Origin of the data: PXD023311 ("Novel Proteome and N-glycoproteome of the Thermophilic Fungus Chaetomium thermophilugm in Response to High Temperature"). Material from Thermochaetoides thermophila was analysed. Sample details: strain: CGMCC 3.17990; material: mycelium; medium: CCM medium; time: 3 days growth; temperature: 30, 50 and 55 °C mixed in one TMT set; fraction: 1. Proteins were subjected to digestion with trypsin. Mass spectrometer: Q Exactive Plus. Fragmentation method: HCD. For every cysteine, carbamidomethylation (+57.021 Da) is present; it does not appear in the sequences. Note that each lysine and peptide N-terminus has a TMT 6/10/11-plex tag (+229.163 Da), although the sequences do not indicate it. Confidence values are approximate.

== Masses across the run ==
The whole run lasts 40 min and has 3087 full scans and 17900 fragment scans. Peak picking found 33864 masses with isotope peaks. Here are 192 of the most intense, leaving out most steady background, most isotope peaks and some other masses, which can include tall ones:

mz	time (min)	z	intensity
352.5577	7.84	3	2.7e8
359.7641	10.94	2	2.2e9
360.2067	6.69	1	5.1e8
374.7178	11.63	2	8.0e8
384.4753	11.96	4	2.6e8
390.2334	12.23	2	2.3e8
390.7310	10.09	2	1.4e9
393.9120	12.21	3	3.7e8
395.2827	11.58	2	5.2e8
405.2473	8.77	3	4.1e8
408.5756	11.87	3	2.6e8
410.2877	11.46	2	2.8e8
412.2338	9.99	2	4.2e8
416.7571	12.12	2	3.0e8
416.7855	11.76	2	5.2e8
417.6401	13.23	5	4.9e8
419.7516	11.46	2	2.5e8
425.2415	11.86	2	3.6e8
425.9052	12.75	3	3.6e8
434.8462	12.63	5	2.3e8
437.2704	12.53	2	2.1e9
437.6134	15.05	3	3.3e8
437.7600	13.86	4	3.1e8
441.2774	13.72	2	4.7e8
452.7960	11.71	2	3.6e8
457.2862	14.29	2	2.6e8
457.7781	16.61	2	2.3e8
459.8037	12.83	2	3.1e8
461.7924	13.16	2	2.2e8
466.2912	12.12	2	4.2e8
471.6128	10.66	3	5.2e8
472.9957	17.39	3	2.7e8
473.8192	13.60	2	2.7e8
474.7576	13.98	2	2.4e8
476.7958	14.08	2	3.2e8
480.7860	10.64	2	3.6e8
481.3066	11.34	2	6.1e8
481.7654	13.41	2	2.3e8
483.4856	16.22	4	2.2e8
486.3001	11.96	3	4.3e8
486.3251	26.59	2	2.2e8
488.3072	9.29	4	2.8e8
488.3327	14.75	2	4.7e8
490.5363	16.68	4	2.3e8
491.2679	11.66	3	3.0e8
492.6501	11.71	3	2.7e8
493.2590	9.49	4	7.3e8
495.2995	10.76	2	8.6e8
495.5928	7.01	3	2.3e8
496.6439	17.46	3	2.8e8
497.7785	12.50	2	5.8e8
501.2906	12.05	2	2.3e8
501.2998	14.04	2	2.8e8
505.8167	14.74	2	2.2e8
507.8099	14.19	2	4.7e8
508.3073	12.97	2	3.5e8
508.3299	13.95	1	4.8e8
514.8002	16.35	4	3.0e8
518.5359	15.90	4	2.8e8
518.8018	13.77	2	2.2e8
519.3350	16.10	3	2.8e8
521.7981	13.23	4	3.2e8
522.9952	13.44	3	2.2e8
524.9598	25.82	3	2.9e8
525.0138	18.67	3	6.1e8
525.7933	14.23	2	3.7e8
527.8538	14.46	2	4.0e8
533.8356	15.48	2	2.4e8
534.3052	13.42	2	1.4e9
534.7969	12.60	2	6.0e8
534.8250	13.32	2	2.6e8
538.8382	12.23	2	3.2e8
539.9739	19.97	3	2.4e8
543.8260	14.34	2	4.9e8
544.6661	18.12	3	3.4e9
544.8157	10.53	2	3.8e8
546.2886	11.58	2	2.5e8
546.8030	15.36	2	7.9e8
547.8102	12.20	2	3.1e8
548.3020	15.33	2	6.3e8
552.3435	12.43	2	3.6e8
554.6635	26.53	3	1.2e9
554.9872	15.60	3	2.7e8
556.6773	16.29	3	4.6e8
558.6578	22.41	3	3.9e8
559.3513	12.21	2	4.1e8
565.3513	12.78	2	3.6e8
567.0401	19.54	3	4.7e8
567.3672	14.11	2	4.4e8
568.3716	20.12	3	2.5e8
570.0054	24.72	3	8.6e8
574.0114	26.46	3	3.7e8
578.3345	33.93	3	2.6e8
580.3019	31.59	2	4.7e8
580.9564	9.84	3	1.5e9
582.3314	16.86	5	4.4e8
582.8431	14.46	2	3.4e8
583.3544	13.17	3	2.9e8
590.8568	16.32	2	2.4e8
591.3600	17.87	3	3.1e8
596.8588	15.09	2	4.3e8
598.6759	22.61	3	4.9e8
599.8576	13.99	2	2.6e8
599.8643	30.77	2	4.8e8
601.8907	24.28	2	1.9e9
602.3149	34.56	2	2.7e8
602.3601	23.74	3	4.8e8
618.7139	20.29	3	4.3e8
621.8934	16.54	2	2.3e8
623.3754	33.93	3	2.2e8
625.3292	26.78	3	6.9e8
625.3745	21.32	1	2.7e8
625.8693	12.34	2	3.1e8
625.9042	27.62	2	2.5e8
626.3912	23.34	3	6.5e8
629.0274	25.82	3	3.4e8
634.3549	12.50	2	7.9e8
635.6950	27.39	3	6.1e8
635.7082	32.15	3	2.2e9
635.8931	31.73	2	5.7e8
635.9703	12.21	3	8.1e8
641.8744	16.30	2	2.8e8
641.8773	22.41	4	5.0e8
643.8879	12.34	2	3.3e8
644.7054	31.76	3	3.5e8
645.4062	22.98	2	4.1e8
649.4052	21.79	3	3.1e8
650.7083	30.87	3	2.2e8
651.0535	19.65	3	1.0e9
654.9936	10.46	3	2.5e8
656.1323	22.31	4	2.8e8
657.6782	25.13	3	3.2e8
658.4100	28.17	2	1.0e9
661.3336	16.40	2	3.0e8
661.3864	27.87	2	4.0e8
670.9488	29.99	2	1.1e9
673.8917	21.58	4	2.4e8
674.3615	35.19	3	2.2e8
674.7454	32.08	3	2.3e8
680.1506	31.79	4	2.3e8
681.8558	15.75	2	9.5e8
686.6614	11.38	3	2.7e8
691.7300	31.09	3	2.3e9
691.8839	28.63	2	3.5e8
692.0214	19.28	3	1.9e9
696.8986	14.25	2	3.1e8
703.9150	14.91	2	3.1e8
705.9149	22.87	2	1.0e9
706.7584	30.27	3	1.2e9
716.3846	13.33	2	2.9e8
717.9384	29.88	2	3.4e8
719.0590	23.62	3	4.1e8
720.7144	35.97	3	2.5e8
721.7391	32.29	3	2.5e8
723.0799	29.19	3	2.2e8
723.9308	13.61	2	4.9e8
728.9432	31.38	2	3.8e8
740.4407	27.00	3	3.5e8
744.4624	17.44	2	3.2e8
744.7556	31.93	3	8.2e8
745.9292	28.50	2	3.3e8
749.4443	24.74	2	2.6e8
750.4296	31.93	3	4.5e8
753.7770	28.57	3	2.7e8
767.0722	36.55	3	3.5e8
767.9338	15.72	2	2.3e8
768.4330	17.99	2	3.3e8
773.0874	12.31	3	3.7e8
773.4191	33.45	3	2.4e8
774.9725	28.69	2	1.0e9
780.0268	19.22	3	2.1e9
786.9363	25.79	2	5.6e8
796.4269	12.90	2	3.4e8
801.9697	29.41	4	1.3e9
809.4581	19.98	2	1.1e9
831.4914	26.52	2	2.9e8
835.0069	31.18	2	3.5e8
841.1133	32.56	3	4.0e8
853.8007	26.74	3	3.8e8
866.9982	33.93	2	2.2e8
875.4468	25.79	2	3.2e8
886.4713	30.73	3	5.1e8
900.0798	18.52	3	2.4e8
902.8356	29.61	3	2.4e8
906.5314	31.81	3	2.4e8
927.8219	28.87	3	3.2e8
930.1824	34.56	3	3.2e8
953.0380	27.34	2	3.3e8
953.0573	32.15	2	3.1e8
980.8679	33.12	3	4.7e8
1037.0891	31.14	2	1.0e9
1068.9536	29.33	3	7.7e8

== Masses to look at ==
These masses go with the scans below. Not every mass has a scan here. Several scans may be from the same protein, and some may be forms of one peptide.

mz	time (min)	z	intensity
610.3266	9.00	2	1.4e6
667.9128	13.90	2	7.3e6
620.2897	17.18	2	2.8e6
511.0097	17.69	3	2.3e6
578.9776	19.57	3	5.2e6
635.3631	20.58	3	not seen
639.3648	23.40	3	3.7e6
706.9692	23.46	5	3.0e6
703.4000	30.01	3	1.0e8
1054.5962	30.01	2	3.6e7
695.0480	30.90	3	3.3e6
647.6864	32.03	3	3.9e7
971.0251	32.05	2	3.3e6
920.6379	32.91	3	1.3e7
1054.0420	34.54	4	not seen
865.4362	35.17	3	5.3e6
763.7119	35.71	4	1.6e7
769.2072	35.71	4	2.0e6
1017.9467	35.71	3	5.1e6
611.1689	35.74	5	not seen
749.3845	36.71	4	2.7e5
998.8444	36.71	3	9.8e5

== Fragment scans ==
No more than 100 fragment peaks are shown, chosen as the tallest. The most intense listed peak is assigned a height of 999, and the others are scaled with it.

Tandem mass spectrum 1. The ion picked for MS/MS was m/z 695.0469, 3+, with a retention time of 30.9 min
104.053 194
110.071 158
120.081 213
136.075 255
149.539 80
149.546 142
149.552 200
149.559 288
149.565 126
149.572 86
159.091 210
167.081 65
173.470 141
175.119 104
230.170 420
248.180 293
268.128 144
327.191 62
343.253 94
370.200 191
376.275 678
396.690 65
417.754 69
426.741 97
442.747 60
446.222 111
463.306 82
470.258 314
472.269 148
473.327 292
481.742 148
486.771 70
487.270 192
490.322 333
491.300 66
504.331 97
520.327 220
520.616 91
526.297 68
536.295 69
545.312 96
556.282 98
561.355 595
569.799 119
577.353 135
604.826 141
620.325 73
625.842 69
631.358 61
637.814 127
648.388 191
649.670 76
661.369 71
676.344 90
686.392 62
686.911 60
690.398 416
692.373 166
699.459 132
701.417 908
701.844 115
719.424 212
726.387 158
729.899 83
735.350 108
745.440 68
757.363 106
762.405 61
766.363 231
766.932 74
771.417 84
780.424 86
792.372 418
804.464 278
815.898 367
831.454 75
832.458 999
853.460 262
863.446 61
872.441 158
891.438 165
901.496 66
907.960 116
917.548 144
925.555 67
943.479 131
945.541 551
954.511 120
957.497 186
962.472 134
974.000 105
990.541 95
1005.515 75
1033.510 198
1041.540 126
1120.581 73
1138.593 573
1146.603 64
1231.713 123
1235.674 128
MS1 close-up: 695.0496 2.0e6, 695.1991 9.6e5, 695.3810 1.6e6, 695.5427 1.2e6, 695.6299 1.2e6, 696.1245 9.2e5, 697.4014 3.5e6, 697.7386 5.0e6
Assigned peaks:
376.275  y1
504.331  y2
561.355  y3
690.398  y4
853.460  y5
954.511  y6
1041.540  y7
1138.593  y8
569.799  y8²⁺
343.253  b1
490.322  b2
701.417  b4
832.458  b5
945.541  b6
1120.581  y8-H2O
804.464  a5
917.548  a6
104.053  Imm-M
120.081  Imm-F
136.075  Imm-Y
230.170  intact tag
Candidate peptides:
1. LFPNMLPSTYEGQK [99%]
From: Letm1 RBD domain-containing protein (CTHT_0073430, G0SHU7, Chaetomium thermophilum)

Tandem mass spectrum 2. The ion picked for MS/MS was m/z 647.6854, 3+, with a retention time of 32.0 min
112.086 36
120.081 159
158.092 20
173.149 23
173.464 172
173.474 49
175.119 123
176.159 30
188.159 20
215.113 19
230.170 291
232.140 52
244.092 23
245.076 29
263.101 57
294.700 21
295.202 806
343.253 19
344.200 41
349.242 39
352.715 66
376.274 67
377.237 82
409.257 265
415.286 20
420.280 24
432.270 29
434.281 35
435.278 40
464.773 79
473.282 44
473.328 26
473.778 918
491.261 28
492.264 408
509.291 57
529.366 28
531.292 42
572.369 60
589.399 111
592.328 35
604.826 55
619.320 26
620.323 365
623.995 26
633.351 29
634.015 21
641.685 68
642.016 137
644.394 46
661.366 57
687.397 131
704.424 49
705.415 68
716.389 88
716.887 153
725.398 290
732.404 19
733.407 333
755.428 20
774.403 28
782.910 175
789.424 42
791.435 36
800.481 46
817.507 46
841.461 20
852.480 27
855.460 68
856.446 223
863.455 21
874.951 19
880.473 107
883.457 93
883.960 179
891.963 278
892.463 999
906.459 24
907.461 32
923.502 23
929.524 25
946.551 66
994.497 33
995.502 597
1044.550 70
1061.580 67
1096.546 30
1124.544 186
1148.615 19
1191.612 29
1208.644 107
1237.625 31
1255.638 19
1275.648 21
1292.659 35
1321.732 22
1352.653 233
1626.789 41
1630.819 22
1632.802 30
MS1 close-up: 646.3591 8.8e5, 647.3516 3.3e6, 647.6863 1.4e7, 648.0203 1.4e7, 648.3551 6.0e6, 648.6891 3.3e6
Assigned peaks:
175.119  y1
232.140  y2
589.399  y3
295.202  y3²⁺
704.424  y4
352.715  y4²⁺
817.507  y5
409.257  y5²⁺
946.551  y6
473.778  y6²⁺
1061.580  y7
531.292  y7²⁺
1208.644  y8
604.826  y8²⁺
1321.732  y9
661.366  y9²⁺
725.398  y10²⁺
782.910  y11²⁺
377.237  b1
492.264  b2
620.323  b3
733.407  b4
880.473  b5
995.502  b6
1124.544  b7
1237.625  b8
1352.653  b9
855.460  b10²⁺
158.092  y1-NH3
215.113  y2-NH3
572.369  y3-NH3
687.397  y4-NH3
344.200  y4-NH3²⁺
800.481  y5-NH3
929.524  y6-NH3
464.773  y6-H2O²⁺
1044.550  y7-NH3
1191.612  y8-NH3
716.887  y10-NH3²⁺
774.403  y11-NH3²⁺
863.455  b5-NH3
349.242  a1
592.328  a3
705.415  a4
852.480  a5
1096.546  a7
641.685  prec-H2O³⁺
642.016  prec-NH3³⁺
244.092  DQ internal
245.076  DE internal
263.101  FD internal
415.286  KG internal
112.086  Imm-R-NH3
120.081  Imm-F
230.170  intact tag
Candidate peptides:
1. FDQLFDELDKGR [99%]
From: Putative calcium ion binding protein (CTHT_0015240, G0S1Y0, Chaetomium thermophilum)

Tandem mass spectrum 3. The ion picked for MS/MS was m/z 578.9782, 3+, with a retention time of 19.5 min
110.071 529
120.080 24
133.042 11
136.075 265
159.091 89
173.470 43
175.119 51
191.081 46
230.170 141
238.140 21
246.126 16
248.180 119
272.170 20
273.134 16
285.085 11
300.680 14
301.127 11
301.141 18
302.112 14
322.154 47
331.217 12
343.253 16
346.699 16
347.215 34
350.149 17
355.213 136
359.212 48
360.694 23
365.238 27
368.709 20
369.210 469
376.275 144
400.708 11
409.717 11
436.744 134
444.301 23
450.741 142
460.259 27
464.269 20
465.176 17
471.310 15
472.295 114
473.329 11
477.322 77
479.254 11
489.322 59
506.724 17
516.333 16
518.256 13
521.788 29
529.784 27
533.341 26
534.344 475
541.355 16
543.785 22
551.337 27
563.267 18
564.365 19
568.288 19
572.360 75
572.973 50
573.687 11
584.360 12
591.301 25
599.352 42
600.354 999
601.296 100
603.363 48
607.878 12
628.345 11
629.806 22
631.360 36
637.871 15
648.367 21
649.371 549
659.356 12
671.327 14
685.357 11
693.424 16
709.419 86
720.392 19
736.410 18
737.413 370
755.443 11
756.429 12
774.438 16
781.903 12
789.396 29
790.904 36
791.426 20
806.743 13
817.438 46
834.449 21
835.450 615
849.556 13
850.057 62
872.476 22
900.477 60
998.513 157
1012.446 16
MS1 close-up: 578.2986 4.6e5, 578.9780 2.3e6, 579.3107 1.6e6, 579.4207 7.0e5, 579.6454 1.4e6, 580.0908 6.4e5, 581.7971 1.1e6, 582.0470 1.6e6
Assigned peaks:
376.275  y1
477.322  y2
534.344  y3
649.371  y4
835.450  y5
998.513  y6
568.288  y7²⁺
359.212  b1
472.295  b2
600.354  b3
737.413  b4
369.210  b4²⁺
900.477  b5
450.741  b5²⁺
543.785  b6²⁺
601.296  b7²⁺
629.806  b8²⁺
516.333  y3-H2O
631.360  y4-H2O
817.438  y5-H2O
409.717  y5-NH3²⁺
720.392  b4-NH3
360.694  b4-NH3²⁺
671.327  b9-H2O²⁺
331.217  a1
444.301  a2
572.360  a3
709.419  a4
872.476  a5
572.973  prec-H2O³⁺
273.134  HY-CO internal
301.127  HY internal
302.112  WD internal
322.154  YW-CO internal
350.149  YW internal
465.176  YWD internal
110.071  Imm-H
136.075  Imm-Y
159.091  Imm-W
230.170  intact tag
Candidate peptides:
1. ELQHYWDGTK [99%]
From: Letm1 RBD domain-containing protein (CTHT_0073430, G0SHU7, Chaetomium thermophilum)

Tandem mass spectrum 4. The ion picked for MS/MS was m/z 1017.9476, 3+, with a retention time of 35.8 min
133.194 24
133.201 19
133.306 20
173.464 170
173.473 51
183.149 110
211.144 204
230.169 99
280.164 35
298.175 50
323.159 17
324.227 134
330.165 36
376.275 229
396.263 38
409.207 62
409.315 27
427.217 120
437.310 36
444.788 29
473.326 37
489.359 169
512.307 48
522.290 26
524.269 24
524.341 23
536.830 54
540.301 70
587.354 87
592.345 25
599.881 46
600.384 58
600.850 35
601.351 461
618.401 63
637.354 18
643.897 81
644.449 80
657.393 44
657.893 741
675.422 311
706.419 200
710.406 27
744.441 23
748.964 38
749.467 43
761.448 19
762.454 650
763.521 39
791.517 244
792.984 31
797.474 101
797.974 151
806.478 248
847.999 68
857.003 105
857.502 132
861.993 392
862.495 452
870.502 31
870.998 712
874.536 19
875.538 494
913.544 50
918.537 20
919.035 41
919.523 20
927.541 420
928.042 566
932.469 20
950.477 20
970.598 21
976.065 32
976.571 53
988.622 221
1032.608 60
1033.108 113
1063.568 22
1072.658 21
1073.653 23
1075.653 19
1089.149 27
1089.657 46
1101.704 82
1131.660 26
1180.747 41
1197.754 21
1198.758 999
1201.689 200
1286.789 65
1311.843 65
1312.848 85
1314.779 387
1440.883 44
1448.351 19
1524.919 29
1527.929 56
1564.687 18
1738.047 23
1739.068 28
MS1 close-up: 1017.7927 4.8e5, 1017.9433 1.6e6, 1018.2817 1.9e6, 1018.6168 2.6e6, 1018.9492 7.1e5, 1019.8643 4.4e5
Assigned peaks:
376.275  y1
489.359  y2
618.401  y3
675.422  y4
762.454  y5
875.538  y6
988.622  y7
1101.704  y8
1198.758  y9
599.881  y9²⁺
1311.843  y10
1440.883  y11
1527.929  y12
1738.047  y14
644.449  b2
791.517  b3
396.263  b3²⁺
444.788  b4²⁺
1072.658  b6
536.830  b6²⁺
1201.689  b7
601.351  b7²⁺
1314.779  b8
657.893  b8²⁺
706.419  b9²⁺
1524.919  b10
806.478  b11²⁺
870.998  b12²⁺
927.541  b13²⁺
976.065  b14²⁺
1032.608  b15²⁺
1089.149  b16²⁺
744.441  y5-H2O
1180.747  y9-H2O
592.345  b7-H2O²⁺
797.474  b11-H2O²⁺
861.993  b12-H2O²⁺
918.537  b13-H2O²⁺
919.035  b13-NH3²⁺
763.521  a3
1286.789  a8
183.149  LP-CO internal
211.144  LP internal
280.164  PLS-H2O internal
298.175  PLS internal
324.227  LPL internal
330.165  SEL internal
427.217  PSEL internal
437.310  LPLL internal
524.269  PPSEL internal
524.341  PLLLS internal
540.301  PLSEL internal
637.354  PSELPL internal
230.169  intact tag
600.384  y9²⁺+i
797.974  b11-H2O²⁺+i
862.495  b12-H2O²⁺+i
928.042  b13²⁺+i
976.571  b14²⁺+i
1033.108  b15²⁺+i
1073.653  b6+i
1089.657  b16²⁺+i
1312.848  y10+i
Candidate peptides:
1. GKFPPSELPLSELPLLLSGELK [99%]
From: DUF2433 domain-containing protein (CTHT_0043510, G0S8V0, Chaetomium thermophilum)

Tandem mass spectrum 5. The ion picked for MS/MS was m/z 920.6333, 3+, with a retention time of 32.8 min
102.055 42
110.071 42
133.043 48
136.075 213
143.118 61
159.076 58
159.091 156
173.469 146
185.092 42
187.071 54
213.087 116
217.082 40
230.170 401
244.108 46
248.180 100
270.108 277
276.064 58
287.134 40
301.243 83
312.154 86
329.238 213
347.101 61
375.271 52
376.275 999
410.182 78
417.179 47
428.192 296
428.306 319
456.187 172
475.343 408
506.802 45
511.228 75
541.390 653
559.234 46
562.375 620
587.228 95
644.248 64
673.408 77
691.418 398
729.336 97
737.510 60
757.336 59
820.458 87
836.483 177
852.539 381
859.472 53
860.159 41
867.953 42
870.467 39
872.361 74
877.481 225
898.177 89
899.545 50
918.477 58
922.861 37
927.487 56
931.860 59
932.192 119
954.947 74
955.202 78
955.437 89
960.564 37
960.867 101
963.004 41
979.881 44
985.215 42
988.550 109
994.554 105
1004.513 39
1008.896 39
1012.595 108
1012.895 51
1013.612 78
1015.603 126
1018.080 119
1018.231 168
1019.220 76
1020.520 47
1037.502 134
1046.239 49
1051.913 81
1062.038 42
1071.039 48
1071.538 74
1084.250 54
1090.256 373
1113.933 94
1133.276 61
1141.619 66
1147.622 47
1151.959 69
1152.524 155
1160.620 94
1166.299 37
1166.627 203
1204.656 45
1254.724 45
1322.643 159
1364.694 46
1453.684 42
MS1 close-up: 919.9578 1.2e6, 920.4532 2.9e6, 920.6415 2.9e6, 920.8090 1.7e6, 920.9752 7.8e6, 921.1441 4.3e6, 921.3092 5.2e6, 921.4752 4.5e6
Assigned peaks: no ion series assigned
Candidate peptides: no confident match

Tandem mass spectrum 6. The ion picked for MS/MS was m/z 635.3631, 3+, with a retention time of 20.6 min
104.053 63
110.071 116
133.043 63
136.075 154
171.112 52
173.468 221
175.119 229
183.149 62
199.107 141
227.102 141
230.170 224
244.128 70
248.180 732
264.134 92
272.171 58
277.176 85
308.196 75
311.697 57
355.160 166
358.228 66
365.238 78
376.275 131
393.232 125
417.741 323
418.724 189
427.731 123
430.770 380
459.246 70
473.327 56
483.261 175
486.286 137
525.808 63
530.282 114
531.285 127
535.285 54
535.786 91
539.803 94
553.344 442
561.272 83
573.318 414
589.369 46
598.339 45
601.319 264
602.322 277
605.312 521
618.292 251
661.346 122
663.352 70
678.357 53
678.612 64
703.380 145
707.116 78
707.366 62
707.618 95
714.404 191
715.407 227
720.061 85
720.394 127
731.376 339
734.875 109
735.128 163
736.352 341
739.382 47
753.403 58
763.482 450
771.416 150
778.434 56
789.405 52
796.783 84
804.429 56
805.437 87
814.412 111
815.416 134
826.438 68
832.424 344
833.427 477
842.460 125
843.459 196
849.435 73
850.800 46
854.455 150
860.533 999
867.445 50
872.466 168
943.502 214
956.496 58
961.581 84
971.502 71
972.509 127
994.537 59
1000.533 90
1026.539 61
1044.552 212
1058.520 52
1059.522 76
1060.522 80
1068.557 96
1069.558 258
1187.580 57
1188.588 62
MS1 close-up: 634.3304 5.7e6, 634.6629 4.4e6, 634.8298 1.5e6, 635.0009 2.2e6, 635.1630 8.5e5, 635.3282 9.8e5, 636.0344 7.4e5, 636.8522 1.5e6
Assigned peaks:
175.119  y1
272.171  y2
553.344  y5
277.176  y5²⁺
763.482  y7
860.533  y8
430.770  y8²⁺
961.581  y9
358.228  b1
486.286  b2
573.318  b3
771.416  b5
872.466  b6
943.502  b7
1044.552  b8
753.403  b5-H2O
854.455  b6-H2O
1026.539  b8-H2O
308.196  PPI internal
589.369  PPIPAI internal
230.170  intact tag
Candidate peptides:
1. QQSPTTATPPIPAIPR [99%]
From: Putative calcium ion binding protein (CTHT_0015240, G0S1Y0, Chaetomium thermophilum)

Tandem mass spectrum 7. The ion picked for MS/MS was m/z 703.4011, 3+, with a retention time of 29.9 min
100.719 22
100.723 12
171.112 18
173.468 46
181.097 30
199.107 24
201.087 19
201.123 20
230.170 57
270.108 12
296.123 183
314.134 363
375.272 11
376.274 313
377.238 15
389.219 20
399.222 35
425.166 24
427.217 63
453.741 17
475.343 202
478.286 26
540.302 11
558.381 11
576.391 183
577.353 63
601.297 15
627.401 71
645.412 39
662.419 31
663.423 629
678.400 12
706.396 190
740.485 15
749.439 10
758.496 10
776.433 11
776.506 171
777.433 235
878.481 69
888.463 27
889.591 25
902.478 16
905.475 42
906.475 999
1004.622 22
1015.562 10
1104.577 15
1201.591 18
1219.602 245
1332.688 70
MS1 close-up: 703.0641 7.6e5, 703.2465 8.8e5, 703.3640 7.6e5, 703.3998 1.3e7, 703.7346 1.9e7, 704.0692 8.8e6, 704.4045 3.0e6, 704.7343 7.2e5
Assigned peaks:
376.274  y1
475.343  y2
576.391  y3
663.423  y4
776.506  y5
889.591  y6
1004.622  y7
377.238  b1
478.286  b2
577.353  b3
706.396  b4
777.433  b5
906.475  b6
1104.577  b8
1219.602  b9
1332.688  b10
558.381  y3-H2O
645.412  y4-H2O
758.496  y5-H2O
888.463  b6-H2O
1201.591  b9-H2O
678.400  a4
749.439  a5
878.481  a6
171.112  PT-CO internal
181.097  PT-H2O internal
199.107  PT internal
201.087  EA internal
201.123  TV internal
296.123  PTD-H2O internal
314.134  PTD internal
427.217  PTDL internal
540.302  PTDLI internal
230.170  intact tag
Candidate peptides:
1. FTVEAEPTDLISTVK [99%]
From: UV excision repair protein RAD23 (CTHT_0025730, G0S673, Chaetomium thermophilum)

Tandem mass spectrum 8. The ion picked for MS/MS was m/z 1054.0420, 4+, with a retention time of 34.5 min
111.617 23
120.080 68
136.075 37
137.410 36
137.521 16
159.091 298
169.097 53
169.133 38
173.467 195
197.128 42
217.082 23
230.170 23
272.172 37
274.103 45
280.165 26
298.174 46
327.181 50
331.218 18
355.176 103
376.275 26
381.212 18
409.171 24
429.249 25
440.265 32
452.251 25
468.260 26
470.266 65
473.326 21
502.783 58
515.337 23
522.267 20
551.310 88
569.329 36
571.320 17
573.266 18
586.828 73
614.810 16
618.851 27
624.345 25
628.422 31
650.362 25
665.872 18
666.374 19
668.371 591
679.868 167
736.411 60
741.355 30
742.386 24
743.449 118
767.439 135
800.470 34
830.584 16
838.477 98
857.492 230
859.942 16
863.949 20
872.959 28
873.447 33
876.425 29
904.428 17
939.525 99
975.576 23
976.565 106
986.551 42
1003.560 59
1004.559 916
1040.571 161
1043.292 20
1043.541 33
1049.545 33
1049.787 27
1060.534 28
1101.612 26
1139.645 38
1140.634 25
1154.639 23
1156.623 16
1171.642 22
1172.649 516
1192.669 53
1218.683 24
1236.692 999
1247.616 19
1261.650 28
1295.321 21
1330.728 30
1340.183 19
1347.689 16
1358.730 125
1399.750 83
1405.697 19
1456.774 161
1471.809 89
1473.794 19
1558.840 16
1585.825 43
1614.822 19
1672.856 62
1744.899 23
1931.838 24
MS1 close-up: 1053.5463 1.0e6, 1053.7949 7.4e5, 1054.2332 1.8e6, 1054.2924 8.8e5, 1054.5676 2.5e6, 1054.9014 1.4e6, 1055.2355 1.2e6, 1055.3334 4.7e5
Assigned peaks:
376.275  y1
473.326  y2
830.584  y3
1340.183  y19²⁺
1405.697  y20²⁺
331.218  b1
742.386  b5
1043.541  b8
1156.623  b9
767.439  y9-NH3²⁺
1049.545  prec-NH3⁴⁺
120.080  Imm-F
230.170  intact tag
1049.787  prec-NH3⁴⁺+i
Candidate peptides:
1. TPAENMIGLFVMNAQSDDQVRDLFSEEDKPK isolated at M+1 [90%]
From: DUF2433 domain-containing protein (CTHT_0043510, G0S8V0, Chaetomium thermophilum)

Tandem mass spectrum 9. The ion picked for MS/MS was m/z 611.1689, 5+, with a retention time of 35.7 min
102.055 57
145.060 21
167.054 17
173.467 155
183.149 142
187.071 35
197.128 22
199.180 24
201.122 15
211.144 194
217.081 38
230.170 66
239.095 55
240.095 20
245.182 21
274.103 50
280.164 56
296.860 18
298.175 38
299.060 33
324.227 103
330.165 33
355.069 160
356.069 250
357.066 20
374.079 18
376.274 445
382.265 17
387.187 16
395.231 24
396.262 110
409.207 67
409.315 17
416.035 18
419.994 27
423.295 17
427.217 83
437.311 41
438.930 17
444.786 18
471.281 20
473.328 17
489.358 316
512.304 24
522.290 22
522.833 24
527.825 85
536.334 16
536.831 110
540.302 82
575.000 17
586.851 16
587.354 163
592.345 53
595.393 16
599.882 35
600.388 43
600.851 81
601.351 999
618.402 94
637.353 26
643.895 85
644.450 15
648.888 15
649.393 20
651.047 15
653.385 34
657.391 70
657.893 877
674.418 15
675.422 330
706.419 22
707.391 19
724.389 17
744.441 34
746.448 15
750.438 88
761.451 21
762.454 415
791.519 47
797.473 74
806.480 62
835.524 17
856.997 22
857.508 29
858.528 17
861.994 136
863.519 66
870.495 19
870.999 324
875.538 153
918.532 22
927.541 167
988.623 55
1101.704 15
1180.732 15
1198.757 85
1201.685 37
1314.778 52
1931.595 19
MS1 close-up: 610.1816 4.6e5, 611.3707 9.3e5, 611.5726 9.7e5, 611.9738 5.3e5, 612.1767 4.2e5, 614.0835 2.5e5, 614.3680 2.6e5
The same neutral mass as scan 4, at another charge and at about the same time. Recurring here: scan 4's y3, y4, y5, y6, y7, y8, y9 and y9²⁺.
Assigned peaks:
376.274  y1
489.358  y2
245.182  y2²⁺
618.402  y3
675.422  y4
762.454  y5
875.538  y6
988.623  y7
1101.704  y8
1198.757  y9
599.882  y9²⁺
644.450  b2
791.519  b3
396.262  b3²⁺
444.786  b4²⁺
536.831  b6²⁺
1201.685  b7
601.351  b7²⁺
1314.778  b8
657.893  b8²⁺
706.419  b9²⁺
806.480  b11²⁺
870.999  b12²⁺
927.541  b13²⁺
600.388  y3-H2O
744.441  y5-H2O
527.825  b6-H2O²⁺
592.345  b7-H2O²⁺
648.888  b8-H2O²⁺
797.473  b11-H2O²⁺
861.994  b12-H2O²⁺
918.532  b13-H2O²⁺
145.060  SG internal
183.149  LP-CO internal
187.071  GE internal
201.122  LS internal
211.144  LP internal
217.081  SE internal
274.103  SGE internal
280.164  PLS-H2O internal
298.175  PLS internal
324.227  LPL internal
330.165  SEL internal
387.187  LSGE internal
427.217  PSEL internal
437.311  LPLL internal
540.302  PLSEL internal
637.353  PSELPL internal
102.055  Imm-E
230.170  intact tag
649.393  b8-H2O²⁺+i
Candidate peptides:
1. GKFPPSELPLSELPLLLSGELK [99%]
From: DUF2433 domain-containing protein (CTHT_0043510, G0S8V0, Chaetomium thermophilum)

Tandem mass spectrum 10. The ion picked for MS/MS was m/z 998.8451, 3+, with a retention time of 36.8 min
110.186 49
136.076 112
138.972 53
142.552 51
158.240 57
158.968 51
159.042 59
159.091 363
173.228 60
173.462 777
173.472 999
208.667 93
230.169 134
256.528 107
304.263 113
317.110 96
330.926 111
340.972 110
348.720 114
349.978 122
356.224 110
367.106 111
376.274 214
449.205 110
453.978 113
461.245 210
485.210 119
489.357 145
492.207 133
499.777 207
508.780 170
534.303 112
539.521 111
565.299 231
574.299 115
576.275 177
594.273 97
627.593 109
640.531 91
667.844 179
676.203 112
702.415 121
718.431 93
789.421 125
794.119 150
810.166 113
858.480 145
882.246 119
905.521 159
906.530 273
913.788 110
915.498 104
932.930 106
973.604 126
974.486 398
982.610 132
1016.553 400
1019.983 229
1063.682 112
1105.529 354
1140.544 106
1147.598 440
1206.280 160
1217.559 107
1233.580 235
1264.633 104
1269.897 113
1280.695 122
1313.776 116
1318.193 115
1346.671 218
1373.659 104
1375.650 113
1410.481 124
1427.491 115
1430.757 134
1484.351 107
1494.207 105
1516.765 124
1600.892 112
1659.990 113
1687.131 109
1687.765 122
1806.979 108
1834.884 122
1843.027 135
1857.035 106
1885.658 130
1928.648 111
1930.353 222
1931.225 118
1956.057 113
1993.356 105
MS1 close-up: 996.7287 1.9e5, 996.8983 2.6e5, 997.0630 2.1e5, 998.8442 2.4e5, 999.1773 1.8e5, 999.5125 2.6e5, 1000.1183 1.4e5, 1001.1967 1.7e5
Assigned peaks:
461.245  y4
576.275  y5
974.486  y9
1105.529  y10
1233.580  y11
1346.671  y12
858.480  b7
915.498  b8
1016.553  b9
1147.598  b10
159.091  Imm-W
230.169  intact tag
Candidate peptides:
1. TTIAGGQGTMWTTLLQMGELVDTANR [90%]
From: DUF2433 domain-containing protein (CTHT_0043510, G0S8V0, Chaetomium thermophilum)

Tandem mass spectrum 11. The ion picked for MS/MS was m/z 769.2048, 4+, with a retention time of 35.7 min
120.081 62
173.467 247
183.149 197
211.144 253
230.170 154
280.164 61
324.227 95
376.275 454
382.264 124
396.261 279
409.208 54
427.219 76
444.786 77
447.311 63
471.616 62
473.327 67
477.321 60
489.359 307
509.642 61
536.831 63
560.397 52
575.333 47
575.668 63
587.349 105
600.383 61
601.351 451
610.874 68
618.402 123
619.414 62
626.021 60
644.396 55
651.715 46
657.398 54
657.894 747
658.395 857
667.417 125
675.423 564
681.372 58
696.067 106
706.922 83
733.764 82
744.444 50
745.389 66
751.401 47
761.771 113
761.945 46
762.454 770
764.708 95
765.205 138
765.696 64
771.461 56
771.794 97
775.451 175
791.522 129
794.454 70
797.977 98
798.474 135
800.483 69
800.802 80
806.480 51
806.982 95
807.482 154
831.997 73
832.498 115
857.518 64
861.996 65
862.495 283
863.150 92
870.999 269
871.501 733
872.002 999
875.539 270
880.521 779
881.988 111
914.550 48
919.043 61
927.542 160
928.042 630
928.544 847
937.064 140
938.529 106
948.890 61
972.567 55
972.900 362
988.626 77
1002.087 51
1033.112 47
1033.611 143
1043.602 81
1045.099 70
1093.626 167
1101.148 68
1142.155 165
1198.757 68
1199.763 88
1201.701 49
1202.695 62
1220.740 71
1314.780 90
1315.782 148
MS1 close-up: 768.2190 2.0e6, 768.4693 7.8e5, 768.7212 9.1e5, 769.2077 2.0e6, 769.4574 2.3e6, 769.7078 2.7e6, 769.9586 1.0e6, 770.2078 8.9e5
Assigned peaks: no ion series assigned
Candidate peptides: none found

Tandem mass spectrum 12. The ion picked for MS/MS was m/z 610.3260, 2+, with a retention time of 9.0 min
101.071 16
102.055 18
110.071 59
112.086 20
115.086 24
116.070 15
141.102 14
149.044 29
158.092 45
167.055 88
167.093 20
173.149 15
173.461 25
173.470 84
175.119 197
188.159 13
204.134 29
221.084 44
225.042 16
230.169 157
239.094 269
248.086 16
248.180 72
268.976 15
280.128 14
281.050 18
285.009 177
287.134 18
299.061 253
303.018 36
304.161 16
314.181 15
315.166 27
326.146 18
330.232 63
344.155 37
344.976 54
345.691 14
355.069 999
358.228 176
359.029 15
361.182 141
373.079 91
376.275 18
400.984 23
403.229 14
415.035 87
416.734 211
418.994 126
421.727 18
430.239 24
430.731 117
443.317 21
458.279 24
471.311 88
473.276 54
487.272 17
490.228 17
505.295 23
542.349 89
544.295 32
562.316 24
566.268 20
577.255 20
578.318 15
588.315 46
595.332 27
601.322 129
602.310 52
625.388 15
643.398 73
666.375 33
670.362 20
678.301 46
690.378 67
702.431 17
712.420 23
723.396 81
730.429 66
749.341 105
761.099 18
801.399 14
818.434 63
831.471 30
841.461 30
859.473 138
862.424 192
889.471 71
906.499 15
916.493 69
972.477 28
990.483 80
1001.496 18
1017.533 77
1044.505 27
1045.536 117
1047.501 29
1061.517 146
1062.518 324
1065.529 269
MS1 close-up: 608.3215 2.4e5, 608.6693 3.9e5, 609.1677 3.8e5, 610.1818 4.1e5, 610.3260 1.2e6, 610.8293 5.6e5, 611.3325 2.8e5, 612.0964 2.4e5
Assigned peaks:
175.119  y1
304.161  y2
361.182  y3
490.228  y4
577.255  y5
678.301  y6
749.341  y7
862.424  y8
358.228  b1
471.311  b2
542.349  b3
643.398  b4
730.429  b5
859.473  b6
916.493  b7
1045.536  b8
158.092  y1-NH3
287.134  y2-NH3
344.155  y3-NH3
280.128  y5-H2O²⁺
625.388  b4-H2O
712.420  b5-H2O
841.461  b6-H2O
330.232  a1
443.317  a2
702.431  a5
831.471  a6
1017.533  a8
601.322  prec-H2O²⁺
101.071  Imm-Q
102.055  Imm-E
112.086  Imm-R-NH3
230.169  intact tag
Candidate peptides:
1. QLATSEGER [99%]
From: Putative calcium ion binding protein (CTHT_0015240, G0S1Y0, Chaetomium thermophilum)

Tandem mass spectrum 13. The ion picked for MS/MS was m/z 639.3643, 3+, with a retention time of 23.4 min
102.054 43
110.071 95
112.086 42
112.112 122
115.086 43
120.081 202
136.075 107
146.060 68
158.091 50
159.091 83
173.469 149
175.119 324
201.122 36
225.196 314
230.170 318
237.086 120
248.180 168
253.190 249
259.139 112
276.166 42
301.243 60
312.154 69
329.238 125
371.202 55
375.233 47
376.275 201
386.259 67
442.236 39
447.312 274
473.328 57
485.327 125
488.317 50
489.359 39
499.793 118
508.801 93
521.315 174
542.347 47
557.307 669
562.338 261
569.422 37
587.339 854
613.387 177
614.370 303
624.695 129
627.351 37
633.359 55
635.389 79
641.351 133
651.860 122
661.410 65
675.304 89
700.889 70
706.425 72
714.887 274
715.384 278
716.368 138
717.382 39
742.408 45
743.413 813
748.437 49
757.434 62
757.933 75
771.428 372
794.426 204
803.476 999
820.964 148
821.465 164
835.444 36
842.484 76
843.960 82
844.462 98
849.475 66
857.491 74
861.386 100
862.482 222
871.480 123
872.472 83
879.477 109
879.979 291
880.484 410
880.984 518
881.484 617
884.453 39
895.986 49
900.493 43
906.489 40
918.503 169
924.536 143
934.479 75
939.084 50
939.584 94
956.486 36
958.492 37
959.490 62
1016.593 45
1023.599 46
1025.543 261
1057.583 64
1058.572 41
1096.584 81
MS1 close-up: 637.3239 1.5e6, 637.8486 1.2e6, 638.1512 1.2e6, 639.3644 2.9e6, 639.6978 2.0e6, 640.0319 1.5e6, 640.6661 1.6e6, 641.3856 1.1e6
Assigned peaks:
175.119  y1
276.166  y2
375.233  y3
488.317  y4
635.389  y5
706.425  y6
803.476  y7
918.503  y8
587.339  y10²⁺
651.860  y11²⁺
794.426  y14²⁺
329.238  b1
386.259  b2
485.327  b3
614.370  b4
743.413  b5
842.484  b6
499.793  b7²⁺
557.307  b8²⁺
641.351  b10²⁺
714.887  b11²⁺
771.428  b12²⁺
820.964  b13²⁺
871.480  b14²⁺
158.091  y1-NH3
259.139  y2-NH3
900.493  y8-H2O
1057.583  y9-NH3
1096.584  b8-NH3
862.482  b14-H2O²⁺
301.243  a1
633.359  prec-H2O³⁺
201.122  VT internal
371.202  VRD internal
102.054  Imm-E
112.086  Imm-R-NH3
120.081  Imm-F
230.170  intact tag
715.384  b11²⁺+i
821.465  b13²⁺+i
Candidate peptides:
1. VGVEEVRDPAFLVTR [99%]
From: U3 small nucleolar ribonucleoprotein protein IMP3 (CTHT_0052200, G0SDL4, Chaetomium thermophilum)

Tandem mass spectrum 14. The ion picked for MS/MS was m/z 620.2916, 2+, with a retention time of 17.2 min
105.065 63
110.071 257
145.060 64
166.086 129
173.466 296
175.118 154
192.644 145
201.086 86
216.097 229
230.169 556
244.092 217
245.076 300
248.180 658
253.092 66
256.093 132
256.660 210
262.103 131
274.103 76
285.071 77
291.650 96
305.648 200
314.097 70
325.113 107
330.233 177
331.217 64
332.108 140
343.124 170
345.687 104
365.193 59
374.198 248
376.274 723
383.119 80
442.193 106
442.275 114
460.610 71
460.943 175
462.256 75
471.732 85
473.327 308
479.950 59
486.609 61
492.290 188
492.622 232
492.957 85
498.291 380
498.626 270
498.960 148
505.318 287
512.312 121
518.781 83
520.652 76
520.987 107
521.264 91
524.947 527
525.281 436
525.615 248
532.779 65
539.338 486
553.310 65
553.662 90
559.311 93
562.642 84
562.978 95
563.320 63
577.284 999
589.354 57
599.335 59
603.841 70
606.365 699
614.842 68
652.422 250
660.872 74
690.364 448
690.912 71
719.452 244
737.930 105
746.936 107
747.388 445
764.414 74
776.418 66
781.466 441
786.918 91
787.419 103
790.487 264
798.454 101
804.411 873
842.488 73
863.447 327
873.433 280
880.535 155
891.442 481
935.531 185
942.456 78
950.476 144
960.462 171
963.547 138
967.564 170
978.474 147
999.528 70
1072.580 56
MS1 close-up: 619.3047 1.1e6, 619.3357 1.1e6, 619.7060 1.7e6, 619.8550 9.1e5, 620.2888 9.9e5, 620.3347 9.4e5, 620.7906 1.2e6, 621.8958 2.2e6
Assigned peaks:
262.103  y2
331.217  b1
462.256  b2
577.284  b3
690.364  b4
747.388  b5
804.411  b6
891.442  b7
978.474  b8
244.092  y2-H2O
245.076  y2-NH3
332.108  y3-NH3
873.433  b7-H2O
960.462  b8-H2O
776.418  a6
863.447  a7
950.476  a8
230.169  intact tag
Candidate peptides:
1. TMDLGGSSQD [95%]
From: Uncharacterized protein (CTHT_0042490, G0SAJ3, Chaetomium thermophilum)

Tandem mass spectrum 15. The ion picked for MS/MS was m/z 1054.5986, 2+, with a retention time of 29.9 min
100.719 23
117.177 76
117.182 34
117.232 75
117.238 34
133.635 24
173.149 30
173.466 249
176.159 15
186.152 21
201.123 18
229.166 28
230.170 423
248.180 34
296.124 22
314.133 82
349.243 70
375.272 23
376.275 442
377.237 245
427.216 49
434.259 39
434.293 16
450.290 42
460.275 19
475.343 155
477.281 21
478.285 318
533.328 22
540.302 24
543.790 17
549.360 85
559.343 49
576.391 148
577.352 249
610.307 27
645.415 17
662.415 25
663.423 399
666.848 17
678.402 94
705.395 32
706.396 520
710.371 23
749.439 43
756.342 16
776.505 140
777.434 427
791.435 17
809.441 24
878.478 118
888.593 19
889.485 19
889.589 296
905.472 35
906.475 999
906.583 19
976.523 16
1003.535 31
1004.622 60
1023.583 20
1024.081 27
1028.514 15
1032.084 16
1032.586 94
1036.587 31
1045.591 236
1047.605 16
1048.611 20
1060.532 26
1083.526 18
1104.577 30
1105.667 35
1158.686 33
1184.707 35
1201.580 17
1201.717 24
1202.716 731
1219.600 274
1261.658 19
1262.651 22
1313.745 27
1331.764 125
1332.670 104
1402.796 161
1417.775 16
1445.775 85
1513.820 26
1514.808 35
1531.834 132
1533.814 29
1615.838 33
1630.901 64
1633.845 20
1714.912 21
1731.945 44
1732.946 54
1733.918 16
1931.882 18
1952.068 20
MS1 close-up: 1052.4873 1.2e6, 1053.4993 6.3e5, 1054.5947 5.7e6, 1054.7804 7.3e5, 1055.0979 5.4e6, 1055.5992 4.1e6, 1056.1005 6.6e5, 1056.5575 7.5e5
Same neutral mass as scan 7, in a different charge state and at about the same time. Shared peaks include scan 7's b9, y1, y2, y3, y4, y5, y6 and y7.
Assigned peaks:
376.275  y1
475.343  y2
576.391  y3
663.423  y4
776.505  y5
889.589  y6
1004.622  y7
1105.667  y8
1202.716  y9
1331.764  y10
1402.796  y11
1531.834  y12
1630.901  y13
1731.945  y14
377.237  b1
478.285  b2
577.352  b3
706.396  b4
777.434  b5
906.475  b6
1003.535  b7
1104.577  b8
1219.600  b9
1445.775  b11
1633.845  b13
645.415  y4-H2O
1184.707  y9-H2O
1313.745  y10-H2O
1513.820  y12-H2O
460.275  b2-H2O
559.343  b3-H2O
1201.580  b9-H2O
1615.838  b13-H2O
1714.912  b14-H2O
349.243  a1
450.290  a2
549.360  a3
678.402  a4
749.439  a5
878.478  a6
1417.775  a11
1045.591  prec-H2O²⁺
201.123  TV internal
296.124  PTD-H2O internal
314.133  PTD internal
427.216  PTDL internal
540.302  PTDLI internal
230.170  intact tag
1732.946  y14+i
Candidate peptides:
1. FTVEAEPTDLISTVK [99%]
From: UV excision repair protein RAD23 (CTHT_0025730, G0S673, Chaetomium thermophilum)

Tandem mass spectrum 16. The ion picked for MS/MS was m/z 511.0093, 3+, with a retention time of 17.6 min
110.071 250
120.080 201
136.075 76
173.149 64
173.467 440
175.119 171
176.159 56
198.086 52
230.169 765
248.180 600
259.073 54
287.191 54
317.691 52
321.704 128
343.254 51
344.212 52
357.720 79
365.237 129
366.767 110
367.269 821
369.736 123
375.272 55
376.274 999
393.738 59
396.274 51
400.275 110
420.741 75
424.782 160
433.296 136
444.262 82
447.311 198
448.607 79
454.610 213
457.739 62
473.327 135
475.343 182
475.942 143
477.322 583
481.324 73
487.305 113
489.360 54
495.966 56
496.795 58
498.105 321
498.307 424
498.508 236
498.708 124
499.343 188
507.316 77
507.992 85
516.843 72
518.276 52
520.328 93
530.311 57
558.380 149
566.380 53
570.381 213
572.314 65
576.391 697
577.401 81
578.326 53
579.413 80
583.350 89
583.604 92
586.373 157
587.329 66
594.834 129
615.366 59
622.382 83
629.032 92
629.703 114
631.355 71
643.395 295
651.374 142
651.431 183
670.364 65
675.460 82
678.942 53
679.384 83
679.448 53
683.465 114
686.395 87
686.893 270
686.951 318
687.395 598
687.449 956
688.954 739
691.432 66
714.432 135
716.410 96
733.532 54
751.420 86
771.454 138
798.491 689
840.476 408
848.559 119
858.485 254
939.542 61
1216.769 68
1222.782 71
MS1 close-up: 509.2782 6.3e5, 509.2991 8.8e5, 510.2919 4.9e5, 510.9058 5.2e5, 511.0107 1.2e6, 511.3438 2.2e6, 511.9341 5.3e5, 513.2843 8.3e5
Assigned peaks:
376.274  y1
733.532  y2
367.269  y2²⁺
848.559  y3
424.782  y3²⁺
481.324  y4²⁺
516.843  y5²⁺
566.380  y6²⁺
287.191  b1
400.275  b2
499.343  b3
570.381  b4
683.465  b5
798.491  b6
586.373  IN[Deamidated]K internal
230.169  intact tag
Candidate peptides:
1. GLVAIN[Deamidated]KK [99%]
From: Putative calcium ion binding protein (CTHT_0015240, G0S1Y0, Chaetomium thermophilum)

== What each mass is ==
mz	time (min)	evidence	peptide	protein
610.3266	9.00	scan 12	QLATSEGER	Putative calcium ion binding protein (G0S1Y0)
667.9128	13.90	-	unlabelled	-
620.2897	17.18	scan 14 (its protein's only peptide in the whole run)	TMDLGGSSQD	Uncharacterized protein (G0SAJ3) (rests on one peptide)
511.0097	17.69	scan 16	GLVAIN[Deamidated]KK	Putative calcium ion binding protein (G0S1Y0)
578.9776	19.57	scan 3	ELQHYWDGTK	Letm1 RBD domain-containing protein (G0SHU7)
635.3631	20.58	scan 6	QQSPTTATPPIPAIPR	Putative calcium ion binding protein (G0S1Y0)
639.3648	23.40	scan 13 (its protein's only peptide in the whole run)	VGVEEVRDPAFLVTR	U3 small nucleolar ribonucleoprotein protein IMP3 (G0SDL4) (rests on one peptide)
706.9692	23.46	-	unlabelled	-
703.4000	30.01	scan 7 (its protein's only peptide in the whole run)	FTVEAEPTDLISTVK	UV excision repair protein RAD23 (G0S673) (rests on one peptide)
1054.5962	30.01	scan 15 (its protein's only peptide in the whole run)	FTVEAEPTDLISTVK	UV excision repair protein RAD23 (G0S673) (rests on one peptide)
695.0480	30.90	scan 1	LFPNMLPSTYEGQK	Letm1 RBD domain-containing protein (G0SHU7)
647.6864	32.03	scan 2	FDQLFDELDKGR	Putative calcium ion binding protein (G0S1Y0)
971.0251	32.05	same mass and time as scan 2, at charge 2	FDQLFDELDKGR	Putative calcium ion binding protein (G0S1Y0)
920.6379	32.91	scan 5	unlabelled	-
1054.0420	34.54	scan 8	TPAENMIGLFVMNAQSDDQVRDLFSEEDKPK isolated at M+1	DUF2433 domain-containing protein (G0S8V0)
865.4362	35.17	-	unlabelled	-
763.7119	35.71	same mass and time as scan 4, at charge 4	GKFPPSELPLSELPLLLSGELK	DUF2433 domain-containing protein (G0S8V0)
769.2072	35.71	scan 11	unlabelled	-
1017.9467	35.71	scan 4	GKFPPSELPLSELPLLLSGELK	DUF2433 domain-containing protein (G0S8V0)
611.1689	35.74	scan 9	GKFPPSELPLSELPLLLSGELK	DUF2433 domain-containing protein (G0S8V0)
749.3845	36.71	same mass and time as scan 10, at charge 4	TTIAGGQGTMWTTLLQMGELVDTANR	DUF2433 domain-containing protein (G0S8V0)
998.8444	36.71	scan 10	TTIAGGQGTMWTTLLQMGELVDTANR	DUF2433 domain-containing protein (G0S8V0)

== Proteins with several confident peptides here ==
- Scans 1 and 3: 2 peptides of Letm1 RBD domain-containing protein (CTHT_0073430, G0SHU7, Chaetomium thermophilum). These scans cover residues 169-178 and 240-253 of its 572 residues.
- Scans 2, 6, 12 and 16: 4 peptides of Putative calcium ion binding protein (CTHT_0015240, G0S1Y0, Chaetomium thermophilum). These scans cover residues 242-257, 299-310 and 661-677 of its 1274 residues.
- Scans 4, 8, 9 and 10: 3 peptides of DUF2433 domain-containing protein (CTHT_0043510, G0S8V0, Chaetomium thermophilum). These scans cover residues 220-241, 312-337 and 634-664 of its 803 residues.